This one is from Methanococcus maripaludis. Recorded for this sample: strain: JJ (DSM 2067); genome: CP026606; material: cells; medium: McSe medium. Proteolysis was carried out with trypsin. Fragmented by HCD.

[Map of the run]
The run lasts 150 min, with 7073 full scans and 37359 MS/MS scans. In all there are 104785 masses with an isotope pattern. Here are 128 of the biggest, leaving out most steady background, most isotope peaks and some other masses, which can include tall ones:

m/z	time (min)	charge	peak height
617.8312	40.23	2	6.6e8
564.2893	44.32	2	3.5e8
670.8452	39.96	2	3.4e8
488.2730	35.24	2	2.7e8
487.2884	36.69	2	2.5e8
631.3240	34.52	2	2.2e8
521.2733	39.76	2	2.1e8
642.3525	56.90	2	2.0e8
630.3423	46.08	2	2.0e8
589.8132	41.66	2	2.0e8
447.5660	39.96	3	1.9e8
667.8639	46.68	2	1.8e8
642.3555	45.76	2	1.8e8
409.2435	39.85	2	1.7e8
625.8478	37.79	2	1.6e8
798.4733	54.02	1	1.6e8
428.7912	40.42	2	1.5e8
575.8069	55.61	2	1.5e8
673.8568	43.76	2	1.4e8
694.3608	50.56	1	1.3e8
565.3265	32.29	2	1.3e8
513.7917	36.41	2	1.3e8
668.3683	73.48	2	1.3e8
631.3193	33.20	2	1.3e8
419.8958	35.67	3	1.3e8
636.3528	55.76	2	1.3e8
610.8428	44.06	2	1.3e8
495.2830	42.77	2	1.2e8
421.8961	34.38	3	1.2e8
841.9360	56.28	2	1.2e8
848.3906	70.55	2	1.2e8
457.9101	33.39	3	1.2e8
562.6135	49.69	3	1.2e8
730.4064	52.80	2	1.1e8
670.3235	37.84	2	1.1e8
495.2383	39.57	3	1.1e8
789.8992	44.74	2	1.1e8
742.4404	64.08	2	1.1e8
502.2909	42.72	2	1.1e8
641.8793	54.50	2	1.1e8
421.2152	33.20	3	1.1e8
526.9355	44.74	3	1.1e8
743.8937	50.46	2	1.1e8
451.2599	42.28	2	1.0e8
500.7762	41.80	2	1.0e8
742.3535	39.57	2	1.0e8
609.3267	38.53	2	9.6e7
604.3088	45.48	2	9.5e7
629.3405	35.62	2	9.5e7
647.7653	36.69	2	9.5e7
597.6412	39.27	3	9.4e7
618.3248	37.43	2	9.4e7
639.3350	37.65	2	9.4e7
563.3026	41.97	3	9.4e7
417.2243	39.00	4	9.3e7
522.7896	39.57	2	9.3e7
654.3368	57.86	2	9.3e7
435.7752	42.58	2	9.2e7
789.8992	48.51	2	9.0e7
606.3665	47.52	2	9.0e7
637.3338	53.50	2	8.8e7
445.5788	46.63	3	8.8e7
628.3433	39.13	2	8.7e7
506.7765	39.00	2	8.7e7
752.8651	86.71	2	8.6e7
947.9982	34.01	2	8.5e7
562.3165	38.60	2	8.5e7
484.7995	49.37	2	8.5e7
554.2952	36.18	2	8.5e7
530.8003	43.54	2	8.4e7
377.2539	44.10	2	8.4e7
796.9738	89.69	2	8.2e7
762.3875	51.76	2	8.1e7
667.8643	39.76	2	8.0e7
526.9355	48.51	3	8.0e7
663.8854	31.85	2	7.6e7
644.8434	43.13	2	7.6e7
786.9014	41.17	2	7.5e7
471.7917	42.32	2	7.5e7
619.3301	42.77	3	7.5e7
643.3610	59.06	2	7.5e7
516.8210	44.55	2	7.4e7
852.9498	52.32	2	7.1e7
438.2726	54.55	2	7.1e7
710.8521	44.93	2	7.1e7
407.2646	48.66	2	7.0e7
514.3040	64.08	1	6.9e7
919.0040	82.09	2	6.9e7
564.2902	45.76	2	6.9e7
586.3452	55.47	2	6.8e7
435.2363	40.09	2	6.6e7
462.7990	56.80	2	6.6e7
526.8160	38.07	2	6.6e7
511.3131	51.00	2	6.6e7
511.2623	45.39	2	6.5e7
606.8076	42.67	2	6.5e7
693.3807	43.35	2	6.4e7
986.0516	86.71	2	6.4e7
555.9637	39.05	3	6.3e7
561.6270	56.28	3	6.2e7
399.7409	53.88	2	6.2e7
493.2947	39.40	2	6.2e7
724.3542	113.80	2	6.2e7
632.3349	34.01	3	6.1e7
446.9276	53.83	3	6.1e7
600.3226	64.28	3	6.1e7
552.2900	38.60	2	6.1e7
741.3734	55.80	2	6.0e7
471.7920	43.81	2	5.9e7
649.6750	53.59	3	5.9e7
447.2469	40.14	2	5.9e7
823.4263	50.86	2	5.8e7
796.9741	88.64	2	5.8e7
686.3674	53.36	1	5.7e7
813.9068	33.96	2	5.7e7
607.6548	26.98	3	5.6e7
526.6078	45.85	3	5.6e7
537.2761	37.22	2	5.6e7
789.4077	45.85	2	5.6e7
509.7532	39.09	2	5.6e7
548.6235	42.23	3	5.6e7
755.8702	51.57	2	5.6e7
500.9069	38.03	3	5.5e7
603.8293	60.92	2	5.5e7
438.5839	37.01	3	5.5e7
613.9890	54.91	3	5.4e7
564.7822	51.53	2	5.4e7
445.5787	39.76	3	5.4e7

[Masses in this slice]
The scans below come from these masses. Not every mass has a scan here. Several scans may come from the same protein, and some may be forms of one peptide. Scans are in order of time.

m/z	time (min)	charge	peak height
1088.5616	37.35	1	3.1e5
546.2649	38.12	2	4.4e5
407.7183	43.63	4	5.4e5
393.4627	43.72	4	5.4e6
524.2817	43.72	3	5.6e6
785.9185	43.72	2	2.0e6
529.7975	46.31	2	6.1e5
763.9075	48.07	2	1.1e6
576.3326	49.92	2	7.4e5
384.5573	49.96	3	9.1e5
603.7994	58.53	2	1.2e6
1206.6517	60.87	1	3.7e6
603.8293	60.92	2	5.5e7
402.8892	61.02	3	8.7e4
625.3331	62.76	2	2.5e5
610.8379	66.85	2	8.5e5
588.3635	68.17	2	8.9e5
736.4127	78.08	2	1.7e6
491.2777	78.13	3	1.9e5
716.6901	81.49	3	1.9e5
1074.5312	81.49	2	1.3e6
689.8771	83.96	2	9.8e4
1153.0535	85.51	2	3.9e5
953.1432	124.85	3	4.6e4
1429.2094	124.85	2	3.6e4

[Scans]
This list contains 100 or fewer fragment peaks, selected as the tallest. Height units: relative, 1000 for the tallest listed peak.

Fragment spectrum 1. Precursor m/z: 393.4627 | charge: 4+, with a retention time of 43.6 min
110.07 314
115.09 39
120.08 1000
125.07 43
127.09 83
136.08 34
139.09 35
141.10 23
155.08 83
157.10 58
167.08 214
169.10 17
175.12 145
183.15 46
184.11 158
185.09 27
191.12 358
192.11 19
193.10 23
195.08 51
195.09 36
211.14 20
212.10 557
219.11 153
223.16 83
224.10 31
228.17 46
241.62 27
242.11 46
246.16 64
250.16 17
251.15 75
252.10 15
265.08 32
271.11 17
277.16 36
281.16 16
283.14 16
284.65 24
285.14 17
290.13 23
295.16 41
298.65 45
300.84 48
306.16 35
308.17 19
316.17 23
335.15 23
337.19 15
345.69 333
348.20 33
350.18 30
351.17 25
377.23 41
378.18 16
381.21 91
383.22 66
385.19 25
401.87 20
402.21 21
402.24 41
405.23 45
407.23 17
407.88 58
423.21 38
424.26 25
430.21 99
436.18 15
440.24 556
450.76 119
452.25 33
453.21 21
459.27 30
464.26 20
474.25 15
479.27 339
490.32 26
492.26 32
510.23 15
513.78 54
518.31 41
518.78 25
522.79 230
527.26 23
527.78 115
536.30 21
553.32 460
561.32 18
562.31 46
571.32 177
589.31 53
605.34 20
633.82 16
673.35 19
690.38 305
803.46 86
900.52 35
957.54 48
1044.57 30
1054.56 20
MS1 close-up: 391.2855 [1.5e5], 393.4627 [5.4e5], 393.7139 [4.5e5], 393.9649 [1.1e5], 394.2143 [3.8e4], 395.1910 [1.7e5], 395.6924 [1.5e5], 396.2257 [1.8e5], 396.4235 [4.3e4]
Identified fragments: immonium H 110.07 | immonium F 120.08 | internal GP-CO 127.09 | internal AP-CO 141.10 | internal GP 155.08 | internal PS-CO 157.10 | internal PS-H2O 167.08 | internal AP 169.10 | y1 175.12 | internal PL-CO 183.15 | internal PN-CO 184.11 | internal PS 185.09 | a2 191.12 | y3 2+ 192.11 | internal GH 195.09 | internal PL 211.14 | internal PN 212.10 | b2 219.11 | internal LH-CO 223.16 | internal PSG-H2O 224.10 | internal PSG 242.11 | y2 246.16 | internal LH 251.15 | y5 2+ 277.16 | internal APN 283.14 | y8 3+ 300.84 | internal HIG 308.17 | b3 316.17 | y6 2+ 345.69 | internal PLH 348.20 | y11 3+ 381.21 | y3 383.22 | y7 2+ 402.24 | internal GPLH 405.23 | y4-NH3 423.21 | b4 430.21 | y4 440.24 | y8 2+ 450.76 | internal PSGPL 452.25 | internal PNPSG 453.21 | y9 2+ 479.27 | b5-NH3 510.23 | y10-H2O 2+ 513.78 | internal PLHIG 518.31 | y10 2+ 522.79 | b5 527.26 | y5-NH3 536.30 | y5 553.32 | y11-H2O 2+ 562.31 | y11 2+ 571.32 | internal PSGPLH 589.31 | y6-NH3 673.35 | y6 690.38 | y7 803.46 | y8 900.52 | y9 957.54 | y10 1044.57
Likeliest peptide: FAPNPSGPLHIGHAR, probability 0.99
Source protein: Glutamate--tRNA ligase (glnS, A0A2L1CD21)

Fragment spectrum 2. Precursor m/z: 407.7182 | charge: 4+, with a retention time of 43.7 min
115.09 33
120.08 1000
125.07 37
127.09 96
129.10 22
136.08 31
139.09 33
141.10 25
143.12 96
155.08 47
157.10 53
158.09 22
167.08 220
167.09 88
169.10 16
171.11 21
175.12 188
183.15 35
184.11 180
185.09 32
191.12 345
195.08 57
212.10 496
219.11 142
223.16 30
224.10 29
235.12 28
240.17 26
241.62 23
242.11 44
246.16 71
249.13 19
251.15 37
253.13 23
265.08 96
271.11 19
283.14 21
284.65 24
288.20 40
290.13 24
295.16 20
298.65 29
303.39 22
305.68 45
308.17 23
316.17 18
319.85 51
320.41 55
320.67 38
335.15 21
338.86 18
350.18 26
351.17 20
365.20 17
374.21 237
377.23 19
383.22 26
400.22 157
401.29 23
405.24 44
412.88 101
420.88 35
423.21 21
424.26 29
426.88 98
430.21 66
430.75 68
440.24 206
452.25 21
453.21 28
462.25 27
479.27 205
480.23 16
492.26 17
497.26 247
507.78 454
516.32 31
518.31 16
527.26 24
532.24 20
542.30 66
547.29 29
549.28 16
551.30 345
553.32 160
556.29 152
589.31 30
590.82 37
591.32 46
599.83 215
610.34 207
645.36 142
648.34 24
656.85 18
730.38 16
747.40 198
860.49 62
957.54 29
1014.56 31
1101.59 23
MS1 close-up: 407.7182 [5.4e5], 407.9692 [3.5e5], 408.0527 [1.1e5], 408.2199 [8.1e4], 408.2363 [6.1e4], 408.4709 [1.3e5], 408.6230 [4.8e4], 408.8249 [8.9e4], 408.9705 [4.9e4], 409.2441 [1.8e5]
Against scan 1, this peptide measures about 57.02 Da heavier. Recurring here: that scan's b2, b3, b4, b5, y1 and y2. Shifted by that mass, divided by the ion's charge: that scan's y3 to 440.24, y4 to 497.26, y5 to 610.34, y5 2+ to 305.68, y6 to 747.40.
Identified fragments: immonium F 120.08 | internal GP-CO 127.09 | internal AP-CO 141.10 | internal IG-CO 143.12 | internal GP 155.08 | internal PS-CO 157.10 | y1-NH3 158.09 | internal PS-H2O 167.08 | internal AP 169.10 | internal IG 171.11 | y1 175.12 | internal PN-CO 184.11 | internal PS 185.09 | a2 191.12 | internal PN 212.10 | b2 219.11 | internal LH-CO 223.16 | internal PSG-H2O 224.10 | internal PSG 242.11 | y2 246.16 | y4 2+ 249.13 | internal LH 251.15 | internal APN 283.14 | y5 2+ 305.68 | internal HIG 308.17 | b3 316.17 | y8 3+ 319.85 | y9 3+ 338.86 | internal IGH[Carbamidomethyl] 365.20 | y6 2+ 374.21 | y11 3+ 400.22 | y3-NH3 423.21 | b4 430.21 | y7 2+ 430.75 | y3 440.24 | internal PSGPL 452.25 | internal PNPSG 453.21 | y8 2+ 479.27 | y4-NH3 480.23 | y4 497.26 | y9 2+ 507.78 | internal PLHIG 518.31 | b5 527.26 | y10-H2O 2+ 542.30 | y10 2+ 551.30 | internal PSGPLH 589.31 | y11-H2O 2+ 590.82 | y11-H2O 2+ 13C 591.32 | y11 2+ 599.83 | y5 610.34 | y12-NH3 2+ 648.34 | y12 2+ 656.85 | y6-NH3 730.38 | y6 747.40 | y7 860.49 | y8 957.54 | y9 1014.56 | y10 1101.59
Likeliest peptide: FAPNPSGPLHIGH[Carbamidomethyl]AR, probability 0.75; something unlisted, probability 0.25
Source protein: Glutamate--tRNA ligase (glnS, A0A2L1CD21), if the peptide is right

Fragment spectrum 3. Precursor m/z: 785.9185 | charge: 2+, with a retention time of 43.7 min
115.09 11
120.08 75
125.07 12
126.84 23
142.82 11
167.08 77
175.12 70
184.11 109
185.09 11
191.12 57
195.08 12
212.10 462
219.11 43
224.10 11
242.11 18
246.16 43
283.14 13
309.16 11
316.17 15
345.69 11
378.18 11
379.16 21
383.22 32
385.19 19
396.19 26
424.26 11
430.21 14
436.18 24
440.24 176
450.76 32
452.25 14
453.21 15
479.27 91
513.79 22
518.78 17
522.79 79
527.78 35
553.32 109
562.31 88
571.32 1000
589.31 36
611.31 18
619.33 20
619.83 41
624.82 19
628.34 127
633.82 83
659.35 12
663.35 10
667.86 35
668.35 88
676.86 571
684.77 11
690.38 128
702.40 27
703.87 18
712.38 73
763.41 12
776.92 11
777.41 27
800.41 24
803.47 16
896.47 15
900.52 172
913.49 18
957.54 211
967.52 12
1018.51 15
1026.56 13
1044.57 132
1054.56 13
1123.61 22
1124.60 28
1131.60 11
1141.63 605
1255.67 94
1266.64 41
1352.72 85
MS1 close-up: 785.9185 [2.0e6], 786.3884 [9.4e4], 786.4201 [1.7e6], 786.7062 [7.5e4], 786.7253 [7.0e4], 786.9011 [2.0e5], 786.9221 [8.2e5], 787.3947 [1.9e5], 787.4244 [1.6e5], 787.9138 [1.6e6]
Same neutral mass as scan 1, at another charge and at about the same time. Shared peaks include scan 1's y7, y8, y8 2+, y9, y9 2+, y10, y10 2+ and y11 2+.
Identified fragments: immonium F 120.08 | internal PS-H2O 167.08 | y1 175.12 | internal PN-CO 184.11 | internal PS 185.09 | a2 191.12 | internal PN 212.10 | b2 219.11 | internal PSG-H2O 224.10 | internal PSG 242.11 | y2 246.16 | internal APN 283.14 | internal PNP 309.16 | b3 316.17 | y3 383.22 | internal PNPS 396.19 | b4 430.21 | y4 440.24 | y8 2+ 450.76 | internal PSGPL 452.25 | internal PNPSG 453.21 | y9 2+ 479.27 | y10-H2O 2+ 513.79 | y10 2+ 522.79 | y5 553.32 | y11-H2O 2+ 562.31 | y11 2+ 571.32 | internal PSGPLH 589.31 | y12-H2O 2+ 619.33 | y12-NH3 2+ 619.83 | y12 2+ 628.34 | b13 2+ 663.35 | y13-H2O 2+ 667.86 | y13-NH3 2+ 668.35 | y13 2+ 676.86 | y6 690.38 | y14-NH3 2+ 703.87 | y14 2+ 712.38 | p-H2O 2+ 776.92 | p-NH3 2+ 777.41 | y7 803.47 | y8 900.52 | y9 957.54 | b10 1018.51 | y10-H2O 1026.56 | y10 1044.57 | y11-H2O 1123.61 | y11-NH3 1124.60 | b11 1131.60 | y11 1141.63 | y12 1255.67 | y13 1352.72
Likeliest peptide: FAPNPSGPLHIGHAR, probability 0.99
Source protein: Glutamate--tRNA ligase (glnS, A0A2L1CD21)

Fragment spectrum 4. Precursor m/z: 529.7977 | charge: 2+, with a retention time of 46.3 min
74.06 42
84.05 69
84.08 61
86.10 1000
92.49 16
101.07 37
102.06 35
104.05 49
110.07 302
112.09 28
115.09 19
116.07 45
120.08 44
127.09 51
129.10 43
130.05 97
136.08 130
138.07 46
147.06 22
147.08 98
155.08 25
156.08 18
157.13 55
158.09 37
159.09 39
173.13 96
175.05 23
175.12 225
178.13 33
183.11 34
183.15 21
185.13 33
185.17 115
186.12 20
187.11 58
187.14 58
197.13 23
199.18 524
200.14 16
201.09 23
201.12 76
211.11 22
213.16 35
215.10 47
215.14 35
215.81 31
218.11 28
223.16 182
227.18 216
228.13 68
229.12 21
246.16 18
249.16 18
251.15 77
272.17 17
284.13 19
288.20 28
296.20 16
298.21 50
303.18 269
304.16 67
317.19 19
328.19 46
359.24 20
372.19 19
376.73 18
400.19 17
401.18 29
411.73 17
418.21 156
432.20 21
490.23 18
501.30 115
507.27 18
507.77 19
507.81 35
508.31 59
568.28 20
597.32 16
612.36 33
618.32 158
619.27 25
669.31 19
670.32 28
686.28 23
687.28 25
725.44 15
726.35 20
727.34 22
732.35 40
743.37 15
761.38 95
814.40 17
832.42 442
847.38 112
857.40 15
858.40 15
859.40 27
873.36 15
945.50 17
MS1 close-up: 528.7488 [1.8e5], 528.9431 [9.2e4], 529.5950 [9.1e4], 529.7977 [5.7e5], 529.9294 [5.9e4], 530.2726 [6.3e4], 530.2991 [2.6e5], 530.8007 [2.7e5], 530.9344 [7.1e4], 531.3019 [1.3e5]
Identified fragments: immonium E-H2O 84.05 | immonium L/I 86.10 | immonium E 102.06 | immonium R-NH3 112.09 | internal IA-CO 157.13 | y1-NH3 158.09 | internal SI-CO 173.13 | y1 175.12 | internal SI-H2O 183.11 | internal IA 185.13 | a2 199.18 | internal AE 201.09 | internal SI 201.12 | b2 227.18 | y2 246.16 | b3 298.21 | y3 303.18 | y7-H2O 2+ 372.19 | y7-H2O 743.37 | y7 761.38 | y8-H2O 814.40 | y8 832.42 | y9 945.50
Likeliest peptide: LIAESIEGAR, probability 0.80; something unlisted, probability 0.20
Source protein: a variant or close relative of Cell division protein FtsZ (ftsZ_2, A0A2L1CBN5), if the peptide is right

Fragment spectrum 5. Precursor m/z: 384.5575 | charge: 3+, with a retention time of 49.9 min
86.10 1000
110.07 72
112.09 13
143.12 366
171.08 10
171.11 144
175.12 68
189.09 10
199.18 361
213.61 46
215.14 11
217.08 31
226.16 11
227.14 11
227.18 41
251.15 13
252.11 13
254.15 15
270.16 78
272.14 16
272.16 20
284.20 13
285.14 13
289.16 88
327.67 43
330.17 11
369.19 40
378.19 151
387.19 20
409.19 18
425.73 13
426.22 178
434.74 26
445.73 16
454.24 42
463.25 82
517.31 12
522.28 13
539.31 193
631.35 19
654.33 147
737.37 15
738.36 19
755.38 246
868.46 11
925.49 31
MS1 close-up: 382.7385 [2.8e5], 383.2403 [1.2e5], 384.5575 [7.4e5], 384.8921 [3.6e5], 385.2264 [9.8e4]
Identified fragments: immonium L/I 86.10 | immonium H 110.07 | immonium R-NH3 112.09 | internal IG-CO 143.12 | internal IG 171.11 | y1 175.12 | internal TD-CO 189.09 | a2 199.18 | y3 2+ 213.61 | internal LT 215.14 | internal TD 217.08 | b2 227.18 | internal LH 251.15 | internal HN 252.11 | internal GLT-H2O 254.15 | y4 2+ 270.16 | y2-NH3 272.14 | internal GLT 272.16 | b3 284.20 | y2 289.16 | y5 2+ 327.67 | internal LTD 330.17 | y6-H2O 2+ 369.19 | y6 2+ 378.19 | internal GLTD 387.19 | y3-NH3 409.19 | y7-H2O 2+ 425.73 | y3 426.22 | y7 2+ 434.74 | y8-H2O 2+ 454.24 | y8 2+ 463.25 | y4-NH3 522.28 | y4 539.31 | y5 654.33 | y6-H2O 737.37 | y6-NH3 738.36 | y6 755.38 | y7 868.46 | y8 925.49
Likeliest peptide: LIGLTDLHNR, probability 0.35; IIGLTDIHNR, probability 0.30; IIGLTDLHNR, probability 0.30
I/L variants: identical fragment masses.
Source protein: Icc-related predicted phosphoesterase (HNP85_001398, A0A8T4H463)

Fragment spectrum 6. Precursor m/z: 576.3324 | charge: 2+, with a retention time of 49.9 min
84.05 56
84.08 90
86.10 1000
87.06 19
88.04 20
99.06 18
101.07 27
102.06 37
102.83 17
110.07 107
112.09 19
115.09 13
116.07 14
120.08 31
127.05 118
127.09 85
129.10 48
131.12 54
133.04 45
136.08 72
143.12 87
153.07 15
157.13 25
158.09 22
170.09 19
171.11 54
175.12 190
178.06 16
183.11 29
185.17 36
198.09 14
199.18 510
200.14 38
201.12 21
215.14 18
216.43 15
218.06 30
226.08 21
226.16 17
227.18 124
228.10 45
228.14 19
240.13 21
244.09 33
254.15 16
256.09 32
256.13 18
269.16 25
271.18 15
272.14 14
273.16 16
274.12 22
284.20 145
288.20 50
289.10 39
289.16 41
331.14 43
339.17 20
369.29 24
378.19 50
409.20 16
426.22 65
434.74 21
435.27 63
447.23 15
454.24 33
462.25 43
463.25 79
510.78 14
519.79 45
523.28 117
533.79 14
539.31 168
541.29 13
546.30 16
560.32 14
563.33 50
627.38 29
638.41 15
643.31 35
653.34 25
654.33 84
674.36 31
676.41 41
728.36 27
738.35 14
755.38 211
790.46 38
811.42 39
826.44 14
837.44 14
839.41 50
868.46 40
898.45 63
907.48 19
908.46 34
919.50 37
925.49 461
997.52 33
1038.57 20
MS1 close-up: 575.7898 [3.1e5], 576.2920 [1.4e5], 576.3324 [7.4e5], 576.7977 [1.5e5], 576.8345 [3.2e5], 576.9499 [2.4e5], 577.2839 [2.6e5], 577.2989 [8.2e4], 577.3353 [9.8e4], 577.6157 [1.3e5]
Identified fragments: immonium L/I 86.10 | immonium N 87.06 | immonium D 88.04 | immonium H 110.07 | immonium R-NH3 112.09 | internal IG-CO 143.12 | y1-NH3 158.09 | internal IG 171.11 | y1 175.12 | a2 199.18 | internal LT 215.14 | b2 227.18 | y2-NH3 272.14 | b3 284.20 | y2 289.16 | y6 2+ 378.19 | y3-NH3 409.20 | y3 426.22 | y7 2+ 434.74 | y8-H2O 2+ 454.24 | y8 2+ 463.25 | y9-H2O 2+ 510.78 | y9 2+ 519.79 | y4 539.31 | y5 654.33 | y6-NH3 738.35 | y6 755.38 | y7 868.46 | y8-H2O 907.48 | y8-NH3 908.46 | y8 925.49 | y9 1038.57
Likeliest peptide: LIGLTDLHNR, probability 0.35; IIGLTDIHNR, probability 0.30; IIGLTDLHNR, probability 0.30
I/L variants: identical fragment masses.
Source protein: Icc-related predicted phosphoesterase (HNP85_001398, A0A8T4H463)

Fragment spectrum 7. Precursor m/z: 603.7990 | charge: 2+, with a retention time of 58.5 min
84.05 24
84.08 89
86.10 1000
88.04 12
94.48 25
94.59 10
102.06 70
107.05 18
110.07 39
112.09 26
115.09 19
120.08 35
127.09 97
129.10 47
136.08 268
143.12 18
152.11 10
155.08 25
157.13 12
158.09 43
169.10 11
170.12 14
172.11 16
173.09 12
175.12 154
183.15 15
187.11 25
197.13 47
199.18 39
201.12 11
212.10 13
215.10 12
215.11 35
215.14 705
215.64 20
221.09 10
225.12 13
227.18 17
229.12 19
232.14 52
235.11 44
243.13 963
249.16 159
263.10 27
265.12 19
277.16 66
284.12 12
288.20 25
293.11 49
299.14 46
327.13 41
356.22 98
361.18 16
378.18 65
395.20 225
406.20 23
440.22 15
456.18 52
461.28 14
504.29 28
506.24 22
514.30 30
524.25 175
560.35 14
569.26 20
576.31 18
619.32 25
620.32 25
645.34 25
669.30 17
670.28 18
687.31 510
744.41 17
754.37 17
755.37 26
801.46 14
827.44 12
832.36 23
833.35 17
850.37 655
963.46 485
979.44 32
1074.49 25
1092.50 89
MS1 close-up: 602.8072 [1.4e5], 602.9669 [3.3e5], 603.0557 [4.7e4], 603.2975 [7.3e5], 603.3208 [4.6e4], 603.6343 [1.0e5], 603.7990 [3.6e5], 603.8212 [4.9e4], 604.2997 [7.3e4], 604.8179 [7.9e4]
Identified fragments: immonium E-H2O 84.05 | immonium L/I 86.10 | immonium E 102.06 | immonium R-NH3 112.09 | immonium Y 136.08 | y1-NH3 158.09 | y1 175.12 | y2-NH3 215.11 | a2 215.14 | internal YG 221.09 | b2-H2O 225.12 | y2 232.14 | b2 243.13 | internal IY-CO 249.16 | internal YE-CO 265.12 | internal IY 277.16 | internal YE 293.11 | internal YY-CO 299.14 | internal YY 327.13 | b3 356.22 | y3-NH3 378.18 | y3 395.20 | internal EIY 406.20 | internal IYY 440.22 | internal YYE 456.18 | y4-H2O 506.24 | y4 524.25 | internal EIYY 569.26 | y5-H2O 669.30 | y5-NH3 670.28 | y5 687.31 | y6-H2O 832.36 | y6-NH3 833.35 | y6 850.37 | y7 963.46 | y8-H2O 1074.49 | y8 1092.50
Likeliest peptide: LEIYYEYGR picked at isotope +1, probability 0.99
Source protein: Glutamate--tRNA ligase (glnS, A0A2L1CD21)

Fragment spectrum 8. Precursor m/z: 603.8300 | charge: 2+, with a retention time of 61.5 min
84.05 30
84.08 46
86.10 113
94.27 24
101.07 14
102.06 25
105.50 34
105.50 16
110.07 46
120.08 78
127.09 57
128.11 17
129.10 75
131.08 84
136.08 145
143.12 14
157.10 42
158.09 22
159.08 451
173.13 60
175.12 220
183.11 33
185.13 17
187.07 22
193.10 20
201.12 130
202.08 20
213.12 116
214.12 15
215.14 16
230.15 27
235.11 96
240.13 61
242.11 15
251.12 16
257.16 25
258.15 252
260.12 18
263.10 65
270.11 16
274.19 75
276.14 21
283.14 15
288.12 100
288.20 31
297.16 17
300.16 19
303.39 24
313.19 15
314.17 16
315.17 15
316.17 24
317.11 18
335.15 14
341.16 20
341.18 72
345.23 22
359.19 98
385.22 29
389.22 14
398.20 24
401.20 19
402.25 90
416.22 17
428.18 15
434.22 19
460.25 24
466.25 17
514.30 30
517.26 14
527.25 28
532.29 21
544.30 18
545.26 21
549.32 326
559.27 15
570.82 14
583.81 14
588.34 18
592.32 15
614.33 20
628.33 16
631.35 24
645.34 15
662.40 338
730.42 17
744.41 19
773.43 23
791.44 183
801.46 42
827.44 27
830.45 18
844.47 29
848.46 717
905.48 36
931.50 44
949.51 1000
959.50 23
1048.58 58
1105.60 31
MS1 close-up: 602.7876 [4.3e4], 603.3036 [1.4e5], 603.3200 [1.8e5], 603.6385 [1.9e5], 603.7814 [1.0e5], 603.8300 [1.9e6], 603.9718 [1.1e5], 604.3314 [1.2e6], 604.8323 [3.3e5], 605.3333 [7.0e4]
Identified fragments: immonium E-H2O 84.05 | immonium L/I 86.10 | immonium Q 101.07 | immonium E 102.06 | immonium F 120.08 | internal GV-CO 129.10 | a2 131.08 | internal GV 157.10 | y1-NH3 158.09 | b2 159.08 | internal VT-CO 173.13 | y1 175.12 | internal VT-H2O 183.11 | internal GE 187.07 | internal VT 201.12 | a3 230.15 | b3-H2O 240.13 | y2-NH3 257.16 | b3 258.15 | internal TGE-H2O 270.11 | y2 274.19 | internal FQ 276.14 | internal TGE 288.12 | internal GEI 300.16 | internal GVTG 315.17 | b4-H2O 341.18 | b4 359.19 | y3-NH3 385.22 | internal IFQ 389.22 | b5-H2O 398.20 | internal TGEI 401.20 | y3 402.25 | b5 416.22 | y8-H2O 2+ 466.25 | a6 517.26 | b6-H2O 527.25 | y4-NH3 532.29 | y10-H2O 2+ 544.30 | b6 545.26 | y4 549.32 | y5 662.40 | y6-H2O 773.43 | y6 791.44 | y7 848.46 | y8-H2O 931.50 | y8 949.51 | y9 1048.58 | y10 1105.60
Likeliest peptide: TGVTGEIFQVR, probability 0.99
Source protein: Small ribosomal subunit protein eS28 (rps28e, Q6LZI8)

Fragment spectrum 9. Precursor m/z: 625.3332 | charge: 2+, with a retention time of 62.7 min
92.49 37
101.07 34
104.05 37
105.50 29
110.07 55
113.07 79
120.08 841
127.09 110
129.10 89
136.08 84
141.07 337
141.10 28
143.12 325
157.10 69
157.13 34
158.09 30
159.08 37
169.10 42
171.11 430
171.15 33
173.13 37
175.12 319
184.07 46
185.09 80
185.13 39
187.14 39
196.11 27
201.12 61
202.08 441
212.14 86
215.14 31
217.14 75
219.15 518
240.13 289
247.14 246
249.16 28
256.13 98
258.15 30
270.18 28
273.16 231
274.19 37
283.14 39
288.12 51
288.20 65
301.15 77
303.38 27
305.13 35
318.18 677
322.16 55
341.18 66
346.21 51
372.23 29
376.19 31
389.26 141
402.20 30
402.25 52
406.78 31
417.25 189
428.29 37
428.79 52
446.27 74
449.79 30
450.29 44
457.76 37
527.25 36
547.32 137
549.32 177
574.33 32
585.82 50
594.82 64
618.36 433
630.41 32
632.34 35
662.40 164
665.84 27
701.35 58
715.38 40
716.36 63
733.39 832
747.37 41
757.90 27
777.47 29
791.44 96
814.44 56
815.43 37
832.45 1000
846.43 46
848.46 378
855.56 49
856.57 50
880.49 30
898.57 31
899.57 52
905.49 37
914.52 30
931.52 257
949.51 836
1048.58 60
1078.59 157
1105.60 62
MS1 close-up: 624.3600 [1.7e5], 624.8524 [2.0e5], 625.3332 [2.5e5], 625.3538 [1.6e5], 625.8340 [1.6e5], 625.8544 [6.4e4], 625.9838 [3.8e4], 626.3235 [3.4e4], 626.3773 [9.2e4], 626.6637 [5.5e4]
Compared with scan 8, the neutral mass is about 43.01 Da heavier. Recurring here: that scan's y3, y4, y5, y6, y7, y8, y9 and y10. Shifted by that mass: scan 8's b2 to 202.08, b3 to 301.15, b4 to 402.20.
Identified fragments: immonium Q 101.07 | immonium F 120.08 | y1-NH3 158.09 | y1 175.12 | b2-H2O 184.07 | b2 202.08 | internal GVT-H2O 240.13 | internal GVT 258.15 | a3 273.16 | y2 274.19 | b3-H2O 283.14 | internal TGE 288.12 | b3 301.15 | b4 402.20 | y3 402.25 | y4 549.32 | y5 662.40 | b7 701.35 | y6 791.44 | y7 848.46 | y8 949.51 | y9 1048.58 | y10 1105.60
Likeliest peptide: [Carbamyl]-TGVTGEIFQVR, probability 0.80; something unlisted, probability 0.20
Source protein: Small ribosomal subunit protein eS28 (rps28e, Q6LZI8), if the peptide is right

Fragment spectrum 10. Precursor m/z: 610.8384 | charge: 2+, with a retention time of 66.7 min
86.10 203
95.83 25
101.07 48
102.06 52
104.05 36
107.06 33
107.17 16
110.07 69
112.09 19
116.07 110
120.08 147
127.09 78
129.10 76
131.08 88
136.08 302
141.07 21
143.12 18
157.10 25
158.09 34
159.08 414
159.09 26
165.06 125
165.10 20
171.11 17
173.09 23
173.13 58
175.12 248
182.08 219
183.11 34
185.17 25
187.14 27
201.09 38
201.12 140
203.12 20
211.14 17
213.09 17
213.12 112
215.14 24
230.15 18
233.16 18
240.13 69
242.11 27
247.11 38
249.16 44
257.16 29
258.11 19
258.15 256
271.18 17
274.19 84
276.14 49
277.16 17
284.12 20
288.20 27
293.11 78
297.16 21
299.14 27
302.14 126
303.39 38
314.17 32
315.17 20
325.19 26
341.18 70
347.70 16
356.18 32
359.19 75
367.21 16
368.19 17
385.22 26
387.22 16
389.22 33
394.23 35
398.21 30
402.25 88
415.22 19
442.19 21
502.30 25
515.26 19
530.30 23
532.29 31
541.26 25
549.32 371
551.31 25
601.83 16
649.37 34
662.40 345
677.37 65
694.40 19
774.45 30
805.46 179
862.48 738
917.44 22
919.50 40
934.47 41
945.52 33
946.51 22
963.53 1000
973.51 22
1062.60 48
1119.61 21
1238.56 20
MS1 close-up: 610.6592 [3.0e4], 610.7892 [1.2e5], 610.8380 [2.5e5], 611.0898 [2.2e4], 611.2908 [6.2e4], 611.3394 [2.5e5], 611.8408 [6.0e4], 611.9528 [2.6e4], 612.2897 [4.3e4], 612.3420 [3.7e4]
Relative to scan 8, the neutral mass is about 14.02 Da heavier. Shared peaks include that scan's b2, b3, b4, y1, y2, y3, y4 and y5. Moved by the same mass: that scan's y6 to 805.46, y7 to 862.48, y8 to 963.53, y9 to 1062.60, y10 to 1119.61.
Identified fragments: immonium L/I 86.10 | immonium Q 101.07 | immonium R-NH3 112.09 | immonium F 120.08 | internal GV-CO 129.10 | a2 131.08 | b2-H2O 141.07 | internal GV 157.10 | y1-NH3 158.09 | b2 159.08 | internal GE[Methyl]-CO 173.09 | internal VT-CO 173.13 | y1 175.12 | internal VT-H2O 183.11 | internal GE[Methyl] 201.09 | internal VT 201.12 | a3 230.15 | b3-H2O 240.13 | y2-NH3 257.16 | b3 258.15 | y2 274.19 | internal FQ 276.14 | internal TGE[Methyl]-H2O 284.12 | internal TGE[Methyl] 302.14 | internal GE[Methyl]I 314.17 | internal GVTG 315.17 | b4-H2O 341.18 | b4 359.19 | y3-NH3 385.22 | internal IFQ 389.22 | y6-H2O 2+ 394.23 | b5-H2O 398.21 | y3 402.25 | internal TGE[Methyl]I 415.22 | y4-NH3 532.29 | b6-H2O 541.26 | y4 549.32 | y10-H2O 2+ 551.31 | p-H2O 2+ 601.83 | y5 662.40 | y6 805.46 | y7 862.48 | y8-H2O 945.52 | y8-NH3 946.51 | y8 963.53 | y9 1062.60 | y10 1119.61
Likeliest peptide: TGVTGE[Methyl]IFQVR, probability 0.90
Source protein: Small ribosomal subunit protein eS28 (rps28e, Q6LZI8)

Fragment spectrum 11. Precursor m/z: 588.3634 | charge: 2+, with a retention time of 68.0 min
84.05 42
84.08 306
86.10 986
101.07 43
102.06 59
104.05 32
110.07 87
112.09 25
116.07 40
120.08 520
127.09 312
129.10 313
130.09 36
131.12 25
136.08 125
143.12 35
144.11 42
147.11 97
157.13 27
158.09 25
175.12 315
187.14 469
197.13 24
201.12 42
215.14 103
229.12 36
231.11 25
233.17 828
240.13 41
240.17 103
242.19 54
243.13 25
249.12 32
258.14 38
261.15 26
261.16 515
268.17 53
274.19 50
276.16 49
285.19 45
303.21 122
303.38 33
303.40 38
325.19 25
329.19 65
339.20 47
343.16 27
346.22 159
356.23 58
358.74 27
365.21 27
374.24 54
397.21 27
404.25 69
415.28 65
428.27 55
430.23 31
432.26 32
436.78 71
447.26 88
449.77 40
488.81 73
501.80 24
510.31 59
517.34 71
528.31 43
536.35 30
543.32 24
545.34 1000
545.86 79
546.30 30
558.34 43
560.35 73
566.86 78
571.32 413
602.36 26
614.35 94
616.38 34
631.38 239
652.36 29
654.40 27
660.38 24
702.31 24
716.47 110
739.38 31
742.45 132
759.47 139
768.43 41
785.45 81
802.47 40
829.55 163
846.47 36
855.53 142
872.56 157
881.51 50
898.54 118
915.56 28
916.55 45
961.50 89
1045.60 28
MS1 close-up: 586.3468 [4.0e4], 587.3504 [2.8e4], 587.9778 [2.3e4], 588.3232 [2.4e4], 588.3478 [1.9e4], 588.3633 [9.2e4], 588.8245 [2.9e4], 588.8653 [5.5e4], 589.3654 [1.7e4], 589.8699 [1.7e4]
Identified fragments: immonium E-H2O 84.05 | immonium K-NH3 84.08 | immonium L/I 86.10 | immonium E 102.06 | immonium F 120.08 | y1-H2O 129.10 | y1-NH3 130.09 | y1 147.11 | y2-H2O 258.14 | y2 276.16 | internal LKN 356.23 | y7-NH3 2+ 428.27 | b3 432.26 | y7 2+ 436.78 | b4 545.34 | y5-NH3 614.35 | y5 631.38 | y7-NH3 855.53 | y7 872.56
Likeliest peptide: [Carbamyl]-FIKILKNEK, probability 0.45; FIK[Carbamyl]ILKNEK, probability 0.35; something unlisted, probability 0.20
These differ only in where the modification sits.
Source protein: Icc-related predicted phosphoesterase (HNP85_001398, A0A8T4H463), if the peptide is right

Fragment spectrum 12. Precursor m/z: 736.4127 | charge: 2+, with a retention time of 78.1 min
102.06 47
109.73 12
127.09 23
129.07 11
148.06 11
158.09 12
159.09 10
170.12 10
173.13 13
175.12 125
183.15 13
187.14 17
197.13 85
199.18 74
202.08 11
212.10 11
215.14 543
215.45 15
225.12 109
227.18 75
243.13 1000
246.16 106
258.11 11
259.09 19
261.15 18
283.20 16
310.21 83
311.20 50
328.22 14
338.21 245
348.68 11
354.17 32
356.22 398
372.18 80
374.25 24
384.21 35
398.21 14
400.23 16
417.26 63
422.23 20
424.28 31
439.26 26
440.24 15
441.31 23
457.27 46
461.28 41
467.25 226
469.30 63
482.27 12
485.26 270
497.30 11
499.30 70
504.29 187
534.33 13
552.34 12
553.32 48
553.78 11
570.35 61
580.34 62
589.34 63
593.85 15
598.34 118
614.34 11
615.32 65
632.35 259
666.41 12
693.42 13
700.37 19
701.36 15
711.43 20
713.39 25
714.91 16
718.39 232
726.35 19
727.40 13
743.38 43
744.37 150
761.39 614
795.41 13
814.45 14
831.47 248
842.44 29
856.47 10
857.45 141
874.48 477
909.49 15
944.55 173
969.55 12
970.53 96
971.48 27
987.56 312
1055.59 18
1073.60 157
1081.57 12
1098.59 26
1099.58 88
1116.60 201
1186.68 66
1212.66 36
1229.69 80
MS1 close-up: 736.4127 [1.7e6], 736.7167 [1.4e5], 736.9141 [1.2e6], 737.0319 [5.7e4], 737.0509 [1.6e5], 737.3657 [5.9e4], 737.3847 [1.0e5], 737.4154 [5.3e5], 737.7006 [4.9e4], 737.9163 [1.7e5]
Identified fragments: a1 102.06 | y1-NH3 158.09 | y1 175.12 | internal LL-CO 199.18 | a2 215.14 | b2-H2O 225.12 | internal LL 227.18 | b2 243.13 | y2 246.16 | internal EQ 258.11 | a3 328.22 | b3-H2O 338.21 | b3 356.22 | y3-NH3 400.23 | y3 417.26 | a4 457.27 | b4-H2O 467.25 | internal LLEL 469.30 | b4 485.26 | y4 504.29 | a5 570.35 | b5-H2O 580.34 | b5 598.34 | y5-H2O 614.34 | y5-NH3 615.32 | y5 632.35 | b6-H2O 693.42 | b6 711.43 | p-H2O 2+ 727.40 | y6-H2O 743.38 | y6-NH3 744.37 | y6 761.39 | y7-H2O 856.47 | y7-NH3 857.45 | y7 874.48 | y8-H2O 969.55 | y8-NH3 970.53 | y8 987.56 | y9-H2O 1098.59 | y9-NH3 1099.58 | y9 1116.60 | y10-NH3 1212.66 | y10 1229.69
Likeliest peptide: ELLELIEQSK[Carbamyl]AR, probability 0.90
Source protein: Cell division protein FtsZ (ftsZ_2, A0A2L1CBN5)

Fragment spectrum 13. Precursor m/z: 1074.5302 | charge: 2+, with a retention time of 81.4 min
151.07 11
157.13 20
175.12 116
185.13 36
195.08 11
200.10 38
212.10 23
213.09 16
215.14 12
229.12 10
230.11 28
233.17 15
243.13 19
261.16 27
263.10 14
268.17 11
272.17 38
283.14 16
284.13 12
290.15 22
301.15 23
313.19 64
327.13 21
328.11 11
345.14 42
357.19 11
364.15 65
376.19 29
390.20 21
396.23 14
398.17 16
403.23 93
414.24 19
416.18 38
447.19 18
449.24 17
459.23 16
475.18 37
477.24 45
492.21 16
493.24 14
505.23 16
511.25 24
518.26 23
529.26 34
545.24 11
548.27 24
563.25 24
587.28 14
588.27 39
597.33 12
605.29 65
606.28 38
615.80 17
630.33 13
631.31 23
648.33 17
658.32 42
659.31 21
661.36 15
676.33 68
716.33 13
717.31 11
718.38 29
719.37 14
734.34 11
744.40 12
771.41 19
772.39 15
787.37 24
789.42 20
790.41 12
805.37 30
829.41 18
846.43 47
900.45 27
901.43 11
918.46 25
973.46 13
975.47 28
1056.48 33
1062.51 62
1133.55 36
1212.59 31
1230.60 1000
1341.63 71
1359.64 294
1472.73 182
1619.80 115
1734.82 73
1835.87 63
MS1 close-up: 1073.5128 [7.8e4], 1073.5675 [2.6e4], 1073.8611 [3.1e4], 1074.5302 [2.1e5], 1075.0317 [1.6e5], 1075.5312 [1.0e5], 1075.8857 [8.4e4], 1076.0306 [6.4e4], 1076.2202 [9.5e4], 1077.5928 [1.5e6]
Identified fragments: a2 157.13 | y1 175.12 | b2 185.13 | internal AQ 200.10 | internal QT-H2O 212.10 | internal LE-CO 215.14 | internal DI 229.12 | internal QT 230.11 | internal FL-CO 233.17 | internal LE 243.13 | internal FL 261.16 | internal DF 263.10 | internal AQT-H2O 283.14 | y2 290.15 | internal AQT 301.15 | b3 313.19 | internal QTD-H2O 327.13 | internal QTD 345.14 | internal TDF 364.15 | internal DFL 376.19 | internal FLE 390.20 | b4-H2O 396.23 | y3 403.23 | b4 414.24 | internal AQTD 416.18 | internal TDFL 477.24 | internal QTDF 492.21 | internal DFLE 505.23 | b5-H2O 511.25 | y4 518.26 | b5 529.26 | y5-H2O 587.28 | y5-NH3 588.27 | y5 605.29 | y11 2+ 615.80 | a6 648.33 | b6-H2O 658.32 | b6-NH3 659.31 | b6 676.33 | y6 718.38 | b7-H2O 771.41 | b7-NH3 772.39 | b7 789.42 | y7-NH3 829.41 | y7 846.43 | b8-H2O 900.45 | b8-NH3 901.43 | b8 918.46 | y17-H2O 2+ 973.46 | y8 975.47 | y9 1062.51 | y10 1133.55 | y11-H2O 1212.59 | y11 1230.60 | y12-H2O 1341.63 | y12 1359.64 | y13 1472.73 | y14 1619.80 | y15 1734.82 | y16 1835.87
Likeliest peptide: IAQTDFLEPASEQLSDIDR, probability 0.99
Source protein: Cell division protein FtsZ (ftsZ_2, A0A2L1CBN5)

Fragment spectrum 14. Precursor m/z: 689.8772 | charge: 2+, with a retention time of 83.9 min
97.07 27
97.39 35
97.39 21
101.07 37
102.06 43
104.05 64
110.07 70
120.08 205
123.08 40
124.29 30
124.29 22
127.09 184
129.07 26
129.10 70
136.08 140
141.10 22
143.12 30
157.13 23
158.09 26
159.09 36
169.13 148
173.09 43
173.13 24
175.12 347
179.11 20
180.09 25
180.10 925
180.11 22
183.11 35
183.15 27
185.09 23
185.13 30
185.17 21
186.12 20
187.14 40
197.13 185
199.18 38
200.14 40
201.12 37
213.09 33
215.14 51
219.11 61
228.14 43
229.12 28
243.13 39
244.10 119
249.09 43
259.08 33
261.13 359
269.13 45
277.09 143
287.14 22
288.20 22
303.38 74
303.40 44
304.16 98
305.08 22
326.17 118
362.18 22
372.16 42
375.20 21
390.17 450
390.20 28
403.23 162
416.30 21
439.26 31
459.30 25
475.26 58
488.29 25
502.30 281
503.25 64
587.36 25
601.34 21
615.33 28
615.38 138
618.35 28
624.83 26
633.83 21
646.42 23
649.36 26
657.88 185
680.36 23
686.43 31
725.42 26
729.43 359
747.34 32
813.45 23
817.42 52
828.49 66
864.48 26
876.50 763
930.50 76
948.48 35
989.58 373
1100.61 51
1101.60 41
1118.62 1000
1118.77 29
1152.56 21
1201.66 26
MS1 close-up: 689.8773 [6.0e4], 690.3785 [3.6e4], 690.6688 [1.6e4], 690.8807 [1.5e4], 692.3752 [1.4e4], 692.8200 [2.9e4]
Identified fragments: immonium E 102.06 | immonium M 104.05 | immonium F 120.08 | y1-NH3 158.09 | y1 175.12 | b2-CH4SO 197.13 | internal NI-CO 200.14 | internal VE-CO 201.12 | internal EL-CO 215.14 | internal NI 228.14 | internal VE 229.12 | internal EL 243.13 | internal M[Oxidation]E-CO 249.09 | internal M[Oxidation]E-H2O 259.08 | b2 261.13 | internal M[Oxidation]E 277.09 | y2-NH3 287.14 | y2 304.16 | b3-CH4SO 326.17 | a3 362.18 | b3-H2O 372.16 | internal LFN 375.20 | b3 390.17 | y3 403.23 | b4-CH4SO 439.26 | a4 475.26 | internal LFNI 488.29 | y4 502.30 | b4 503.25 | y5 615.38 | p-CH4SO 2+ 657.88 | y6 729.43 | b6-NH3 747.34 | b7-CH4SO 813.45 | y7 876.50 | y8 989.58 | y9-H2O 1100.61 | y9-NH3 1101.60 | y9 1118.62 | y10-CH4SO 1201.66
Likeliest peptide: LM[Oxidation]ELFNIVVER, probability 0.99
Source protein: Glutamate--tRNA ligase (glnS, A0A2L1CD21)

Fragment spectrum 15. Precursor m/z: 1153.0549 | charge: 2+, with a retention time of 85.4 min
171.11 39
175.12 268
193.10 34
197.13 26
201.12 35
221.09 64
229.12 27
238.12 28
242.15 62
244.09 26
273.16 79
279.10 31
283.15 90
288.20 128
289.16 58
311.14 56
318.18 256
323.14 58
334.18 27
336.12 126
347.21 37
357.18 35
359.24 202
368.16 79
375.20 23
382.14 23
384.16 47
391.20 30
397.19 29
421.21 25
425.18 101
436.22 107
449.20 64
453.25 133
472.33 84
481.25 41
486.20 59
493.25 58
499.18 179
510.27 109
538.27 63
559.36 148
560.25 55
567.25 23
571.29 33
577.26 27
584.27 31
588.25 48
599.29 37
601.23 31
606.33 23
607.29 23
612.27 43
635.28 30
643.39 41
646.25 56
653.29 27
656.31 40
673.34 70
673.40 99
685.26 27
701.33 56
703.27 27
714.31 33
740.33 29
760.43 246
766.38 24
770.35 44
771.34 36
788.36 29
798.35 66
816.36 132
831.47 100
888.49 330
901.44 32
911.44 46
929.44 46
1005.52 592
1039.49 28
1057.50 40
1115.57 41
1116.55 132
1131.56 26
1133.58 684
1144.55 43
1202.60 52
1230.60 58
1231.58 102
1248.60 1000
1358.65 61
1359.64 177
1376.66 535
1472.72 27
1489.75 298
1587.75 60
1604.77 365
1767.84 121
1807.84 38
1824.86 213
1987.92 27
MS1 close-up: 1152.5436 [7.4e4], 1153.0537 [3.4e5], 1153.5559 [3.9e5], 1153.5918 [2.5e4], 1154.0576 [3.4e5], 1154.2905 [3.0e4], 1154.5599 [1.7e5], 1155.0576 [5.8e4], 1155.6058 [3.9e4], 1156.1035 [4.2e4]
Identified fragments: nothing assigned
Likeliest peptide: unassigned

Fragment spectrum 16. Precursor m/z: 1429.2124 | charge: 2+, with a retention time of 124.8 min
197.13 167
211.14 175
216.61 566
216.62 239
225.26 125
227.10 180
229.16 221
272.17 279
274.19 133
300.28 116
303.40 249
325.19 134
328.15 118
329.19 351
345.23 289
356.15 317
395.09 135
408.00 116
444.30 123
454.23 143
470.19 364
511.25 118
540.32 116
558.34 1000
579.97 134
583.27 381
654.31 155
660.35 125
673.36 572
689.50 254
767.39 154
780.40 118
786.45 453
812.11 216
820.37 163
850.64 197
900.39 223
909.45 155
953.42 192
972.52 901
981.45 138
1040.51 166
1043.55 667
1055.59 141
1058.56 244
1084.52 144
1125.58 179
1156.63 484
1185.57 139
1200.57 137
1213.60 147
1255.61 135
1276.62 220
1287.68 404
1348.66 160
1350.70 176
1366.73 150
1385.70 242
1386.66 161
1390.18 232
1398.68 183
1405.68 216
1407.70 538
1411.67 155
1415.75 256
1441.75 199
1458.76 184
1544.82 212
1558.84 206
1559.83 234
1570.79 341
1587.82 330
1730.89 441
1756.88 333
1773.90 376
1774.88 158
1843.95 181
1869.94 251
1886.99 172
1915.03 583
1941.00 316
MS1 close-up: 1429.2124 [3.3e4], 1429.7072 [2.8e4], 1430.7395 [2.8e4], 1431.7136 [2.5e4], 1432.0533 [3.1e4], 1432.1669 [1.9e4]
Identified fragments: internal PE 227.10 | y2 274.19 | internal TPE 328.15 | y3 345.23 | internal PEE 356.15 | y4 444.30 | internal PEEN 470.19 | y5 558.34 | internal PEENI 583.27 | internal PEENIA 654.31 | y6 673.36 | y7 786.45 | b8 900.39 | b9-H2O 953.42 | y9 972.52 | y10 1043.55 | b10 1084.52 | y11 1156.63 | y21-NH3 2+ 1213.60 | y12 1287.68 | y13-NH3 1441.75 | y13 1458.76 | y14-NH3 1570.79 | y14 1587.82 | y15-NH3 1756.88 | y15 1773.90 | y16-NH3 1869.94 | y16 1886.99 | y17-NH3 1941.00
Likeliest peptide: DTTPEENIALWEK[Carbamyl]MLAGELDNVAVR, probability 0.90
Source protein: Glutamate--tRNA ligase (glnS, A0A2L1CD21)

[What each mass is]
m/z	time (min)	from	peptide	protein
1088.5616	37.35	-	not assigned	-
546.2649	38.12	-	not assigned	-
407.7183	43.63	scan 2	FAPNPSGPLHIGH[Carbamidomethyl]AR (uncertain)	glnS, if the peptide is right
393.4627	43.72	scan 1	FAPNPSGPLHIGHAR	glnS
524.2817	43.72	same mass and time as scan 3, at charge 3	FAPNPSGPLHIGHAR	glnS
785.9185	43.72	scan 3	FAPNPSGPLHIGHAR	glnS
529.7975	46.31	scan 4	LIAESIEGAR (uncertain)	a variant or close relative of Cell division protein FtsZ (A0A2L1CBN5), if the peptide is right
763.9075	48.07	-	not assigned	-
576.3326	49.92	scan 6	LIGLTDLHNR (I or L uncertain)	Icc-related predicted phosphoesterase (A0A8T4H463)
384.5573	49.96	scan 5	LIGLTDLHNR (I or L uncertain)	Icc-related predicted phosphoesterase (A0A8T4H463)
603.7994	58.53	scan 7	LEIYYEYGR picked at isotope +1	glnS
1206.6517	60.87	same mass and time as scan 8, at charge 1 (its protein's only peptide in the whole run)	TGVTGEIFQVR	rps28e (rests on one peptide)
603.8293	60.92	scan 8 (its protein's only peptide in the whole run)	TGVTGEIFQVR	rps28e (rests on one peptide)
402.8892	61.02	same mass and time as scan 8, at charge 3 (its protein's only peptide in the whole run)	TGVTGEIFQVR	rps28e (rests on one peptide)
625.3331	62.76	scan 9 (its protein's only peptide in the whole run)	[Carbamyl]-TGVTGEIFQVR (uncertain)	rps28e, if the peptide is right (rests on one peptide)
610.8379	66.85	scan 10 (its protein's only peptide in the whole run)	TGVTGE[Methyl]IFQVR	rps28e (rests on one peptide)
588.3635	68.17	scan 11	[Carbamyl]-FIKILKNEK (only a guess)	Icc-related predicted phosphoesterase (A0A8T4H463), if the peptide is right
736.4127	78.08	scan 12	ELLELIEQSK[Carbamyl]AR	Cell division protein FtsZ (A0A2L1CBN5)
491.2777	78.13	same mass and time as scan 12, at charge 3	ELLELIEQSK[Carbamyl]AR	Cell division protein FtsZ (A0A2L1CBN5)
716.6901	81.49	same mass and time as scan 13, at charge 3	IAQTDFLEPASEQLSDIDR	Cell division protein FtsZ (A0A2L1CBN5)
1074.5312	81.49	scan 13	IAQTDFLEPASEQLSDIDR	Cell division protein FtsZ (A0A2L1CBN5)
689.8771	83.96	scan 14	LM[Oxidation]ELFNIVVER	glnS
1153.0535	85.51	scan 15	not assigned	-
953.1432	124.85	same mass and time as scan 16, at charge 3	DTTPEENIALWEK[Carbamyl]MLAGELDNVAVR	glnS
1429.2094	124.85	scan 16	DTTPEENIALWEK[Carbamyl]MLAGELDNVAVR	glnS

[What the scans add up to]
- Scans 1, 3, 7, 14 and 16: 4 peptides of Glutamate--tRNA ligase (glnS, A0A2L1CD21). These scans cover residues 98-112, 169-177, 209-233 and 456-466 of its 555 residues. Scan 2 may belong here too.
- Scans 12 and 13: 2 peptides of Cell division protein FtsZ (ftsZ_2, A0A2L1CBN5). These scans cover residues 7-37 of its 360 residues. Scan 4 may belong here too.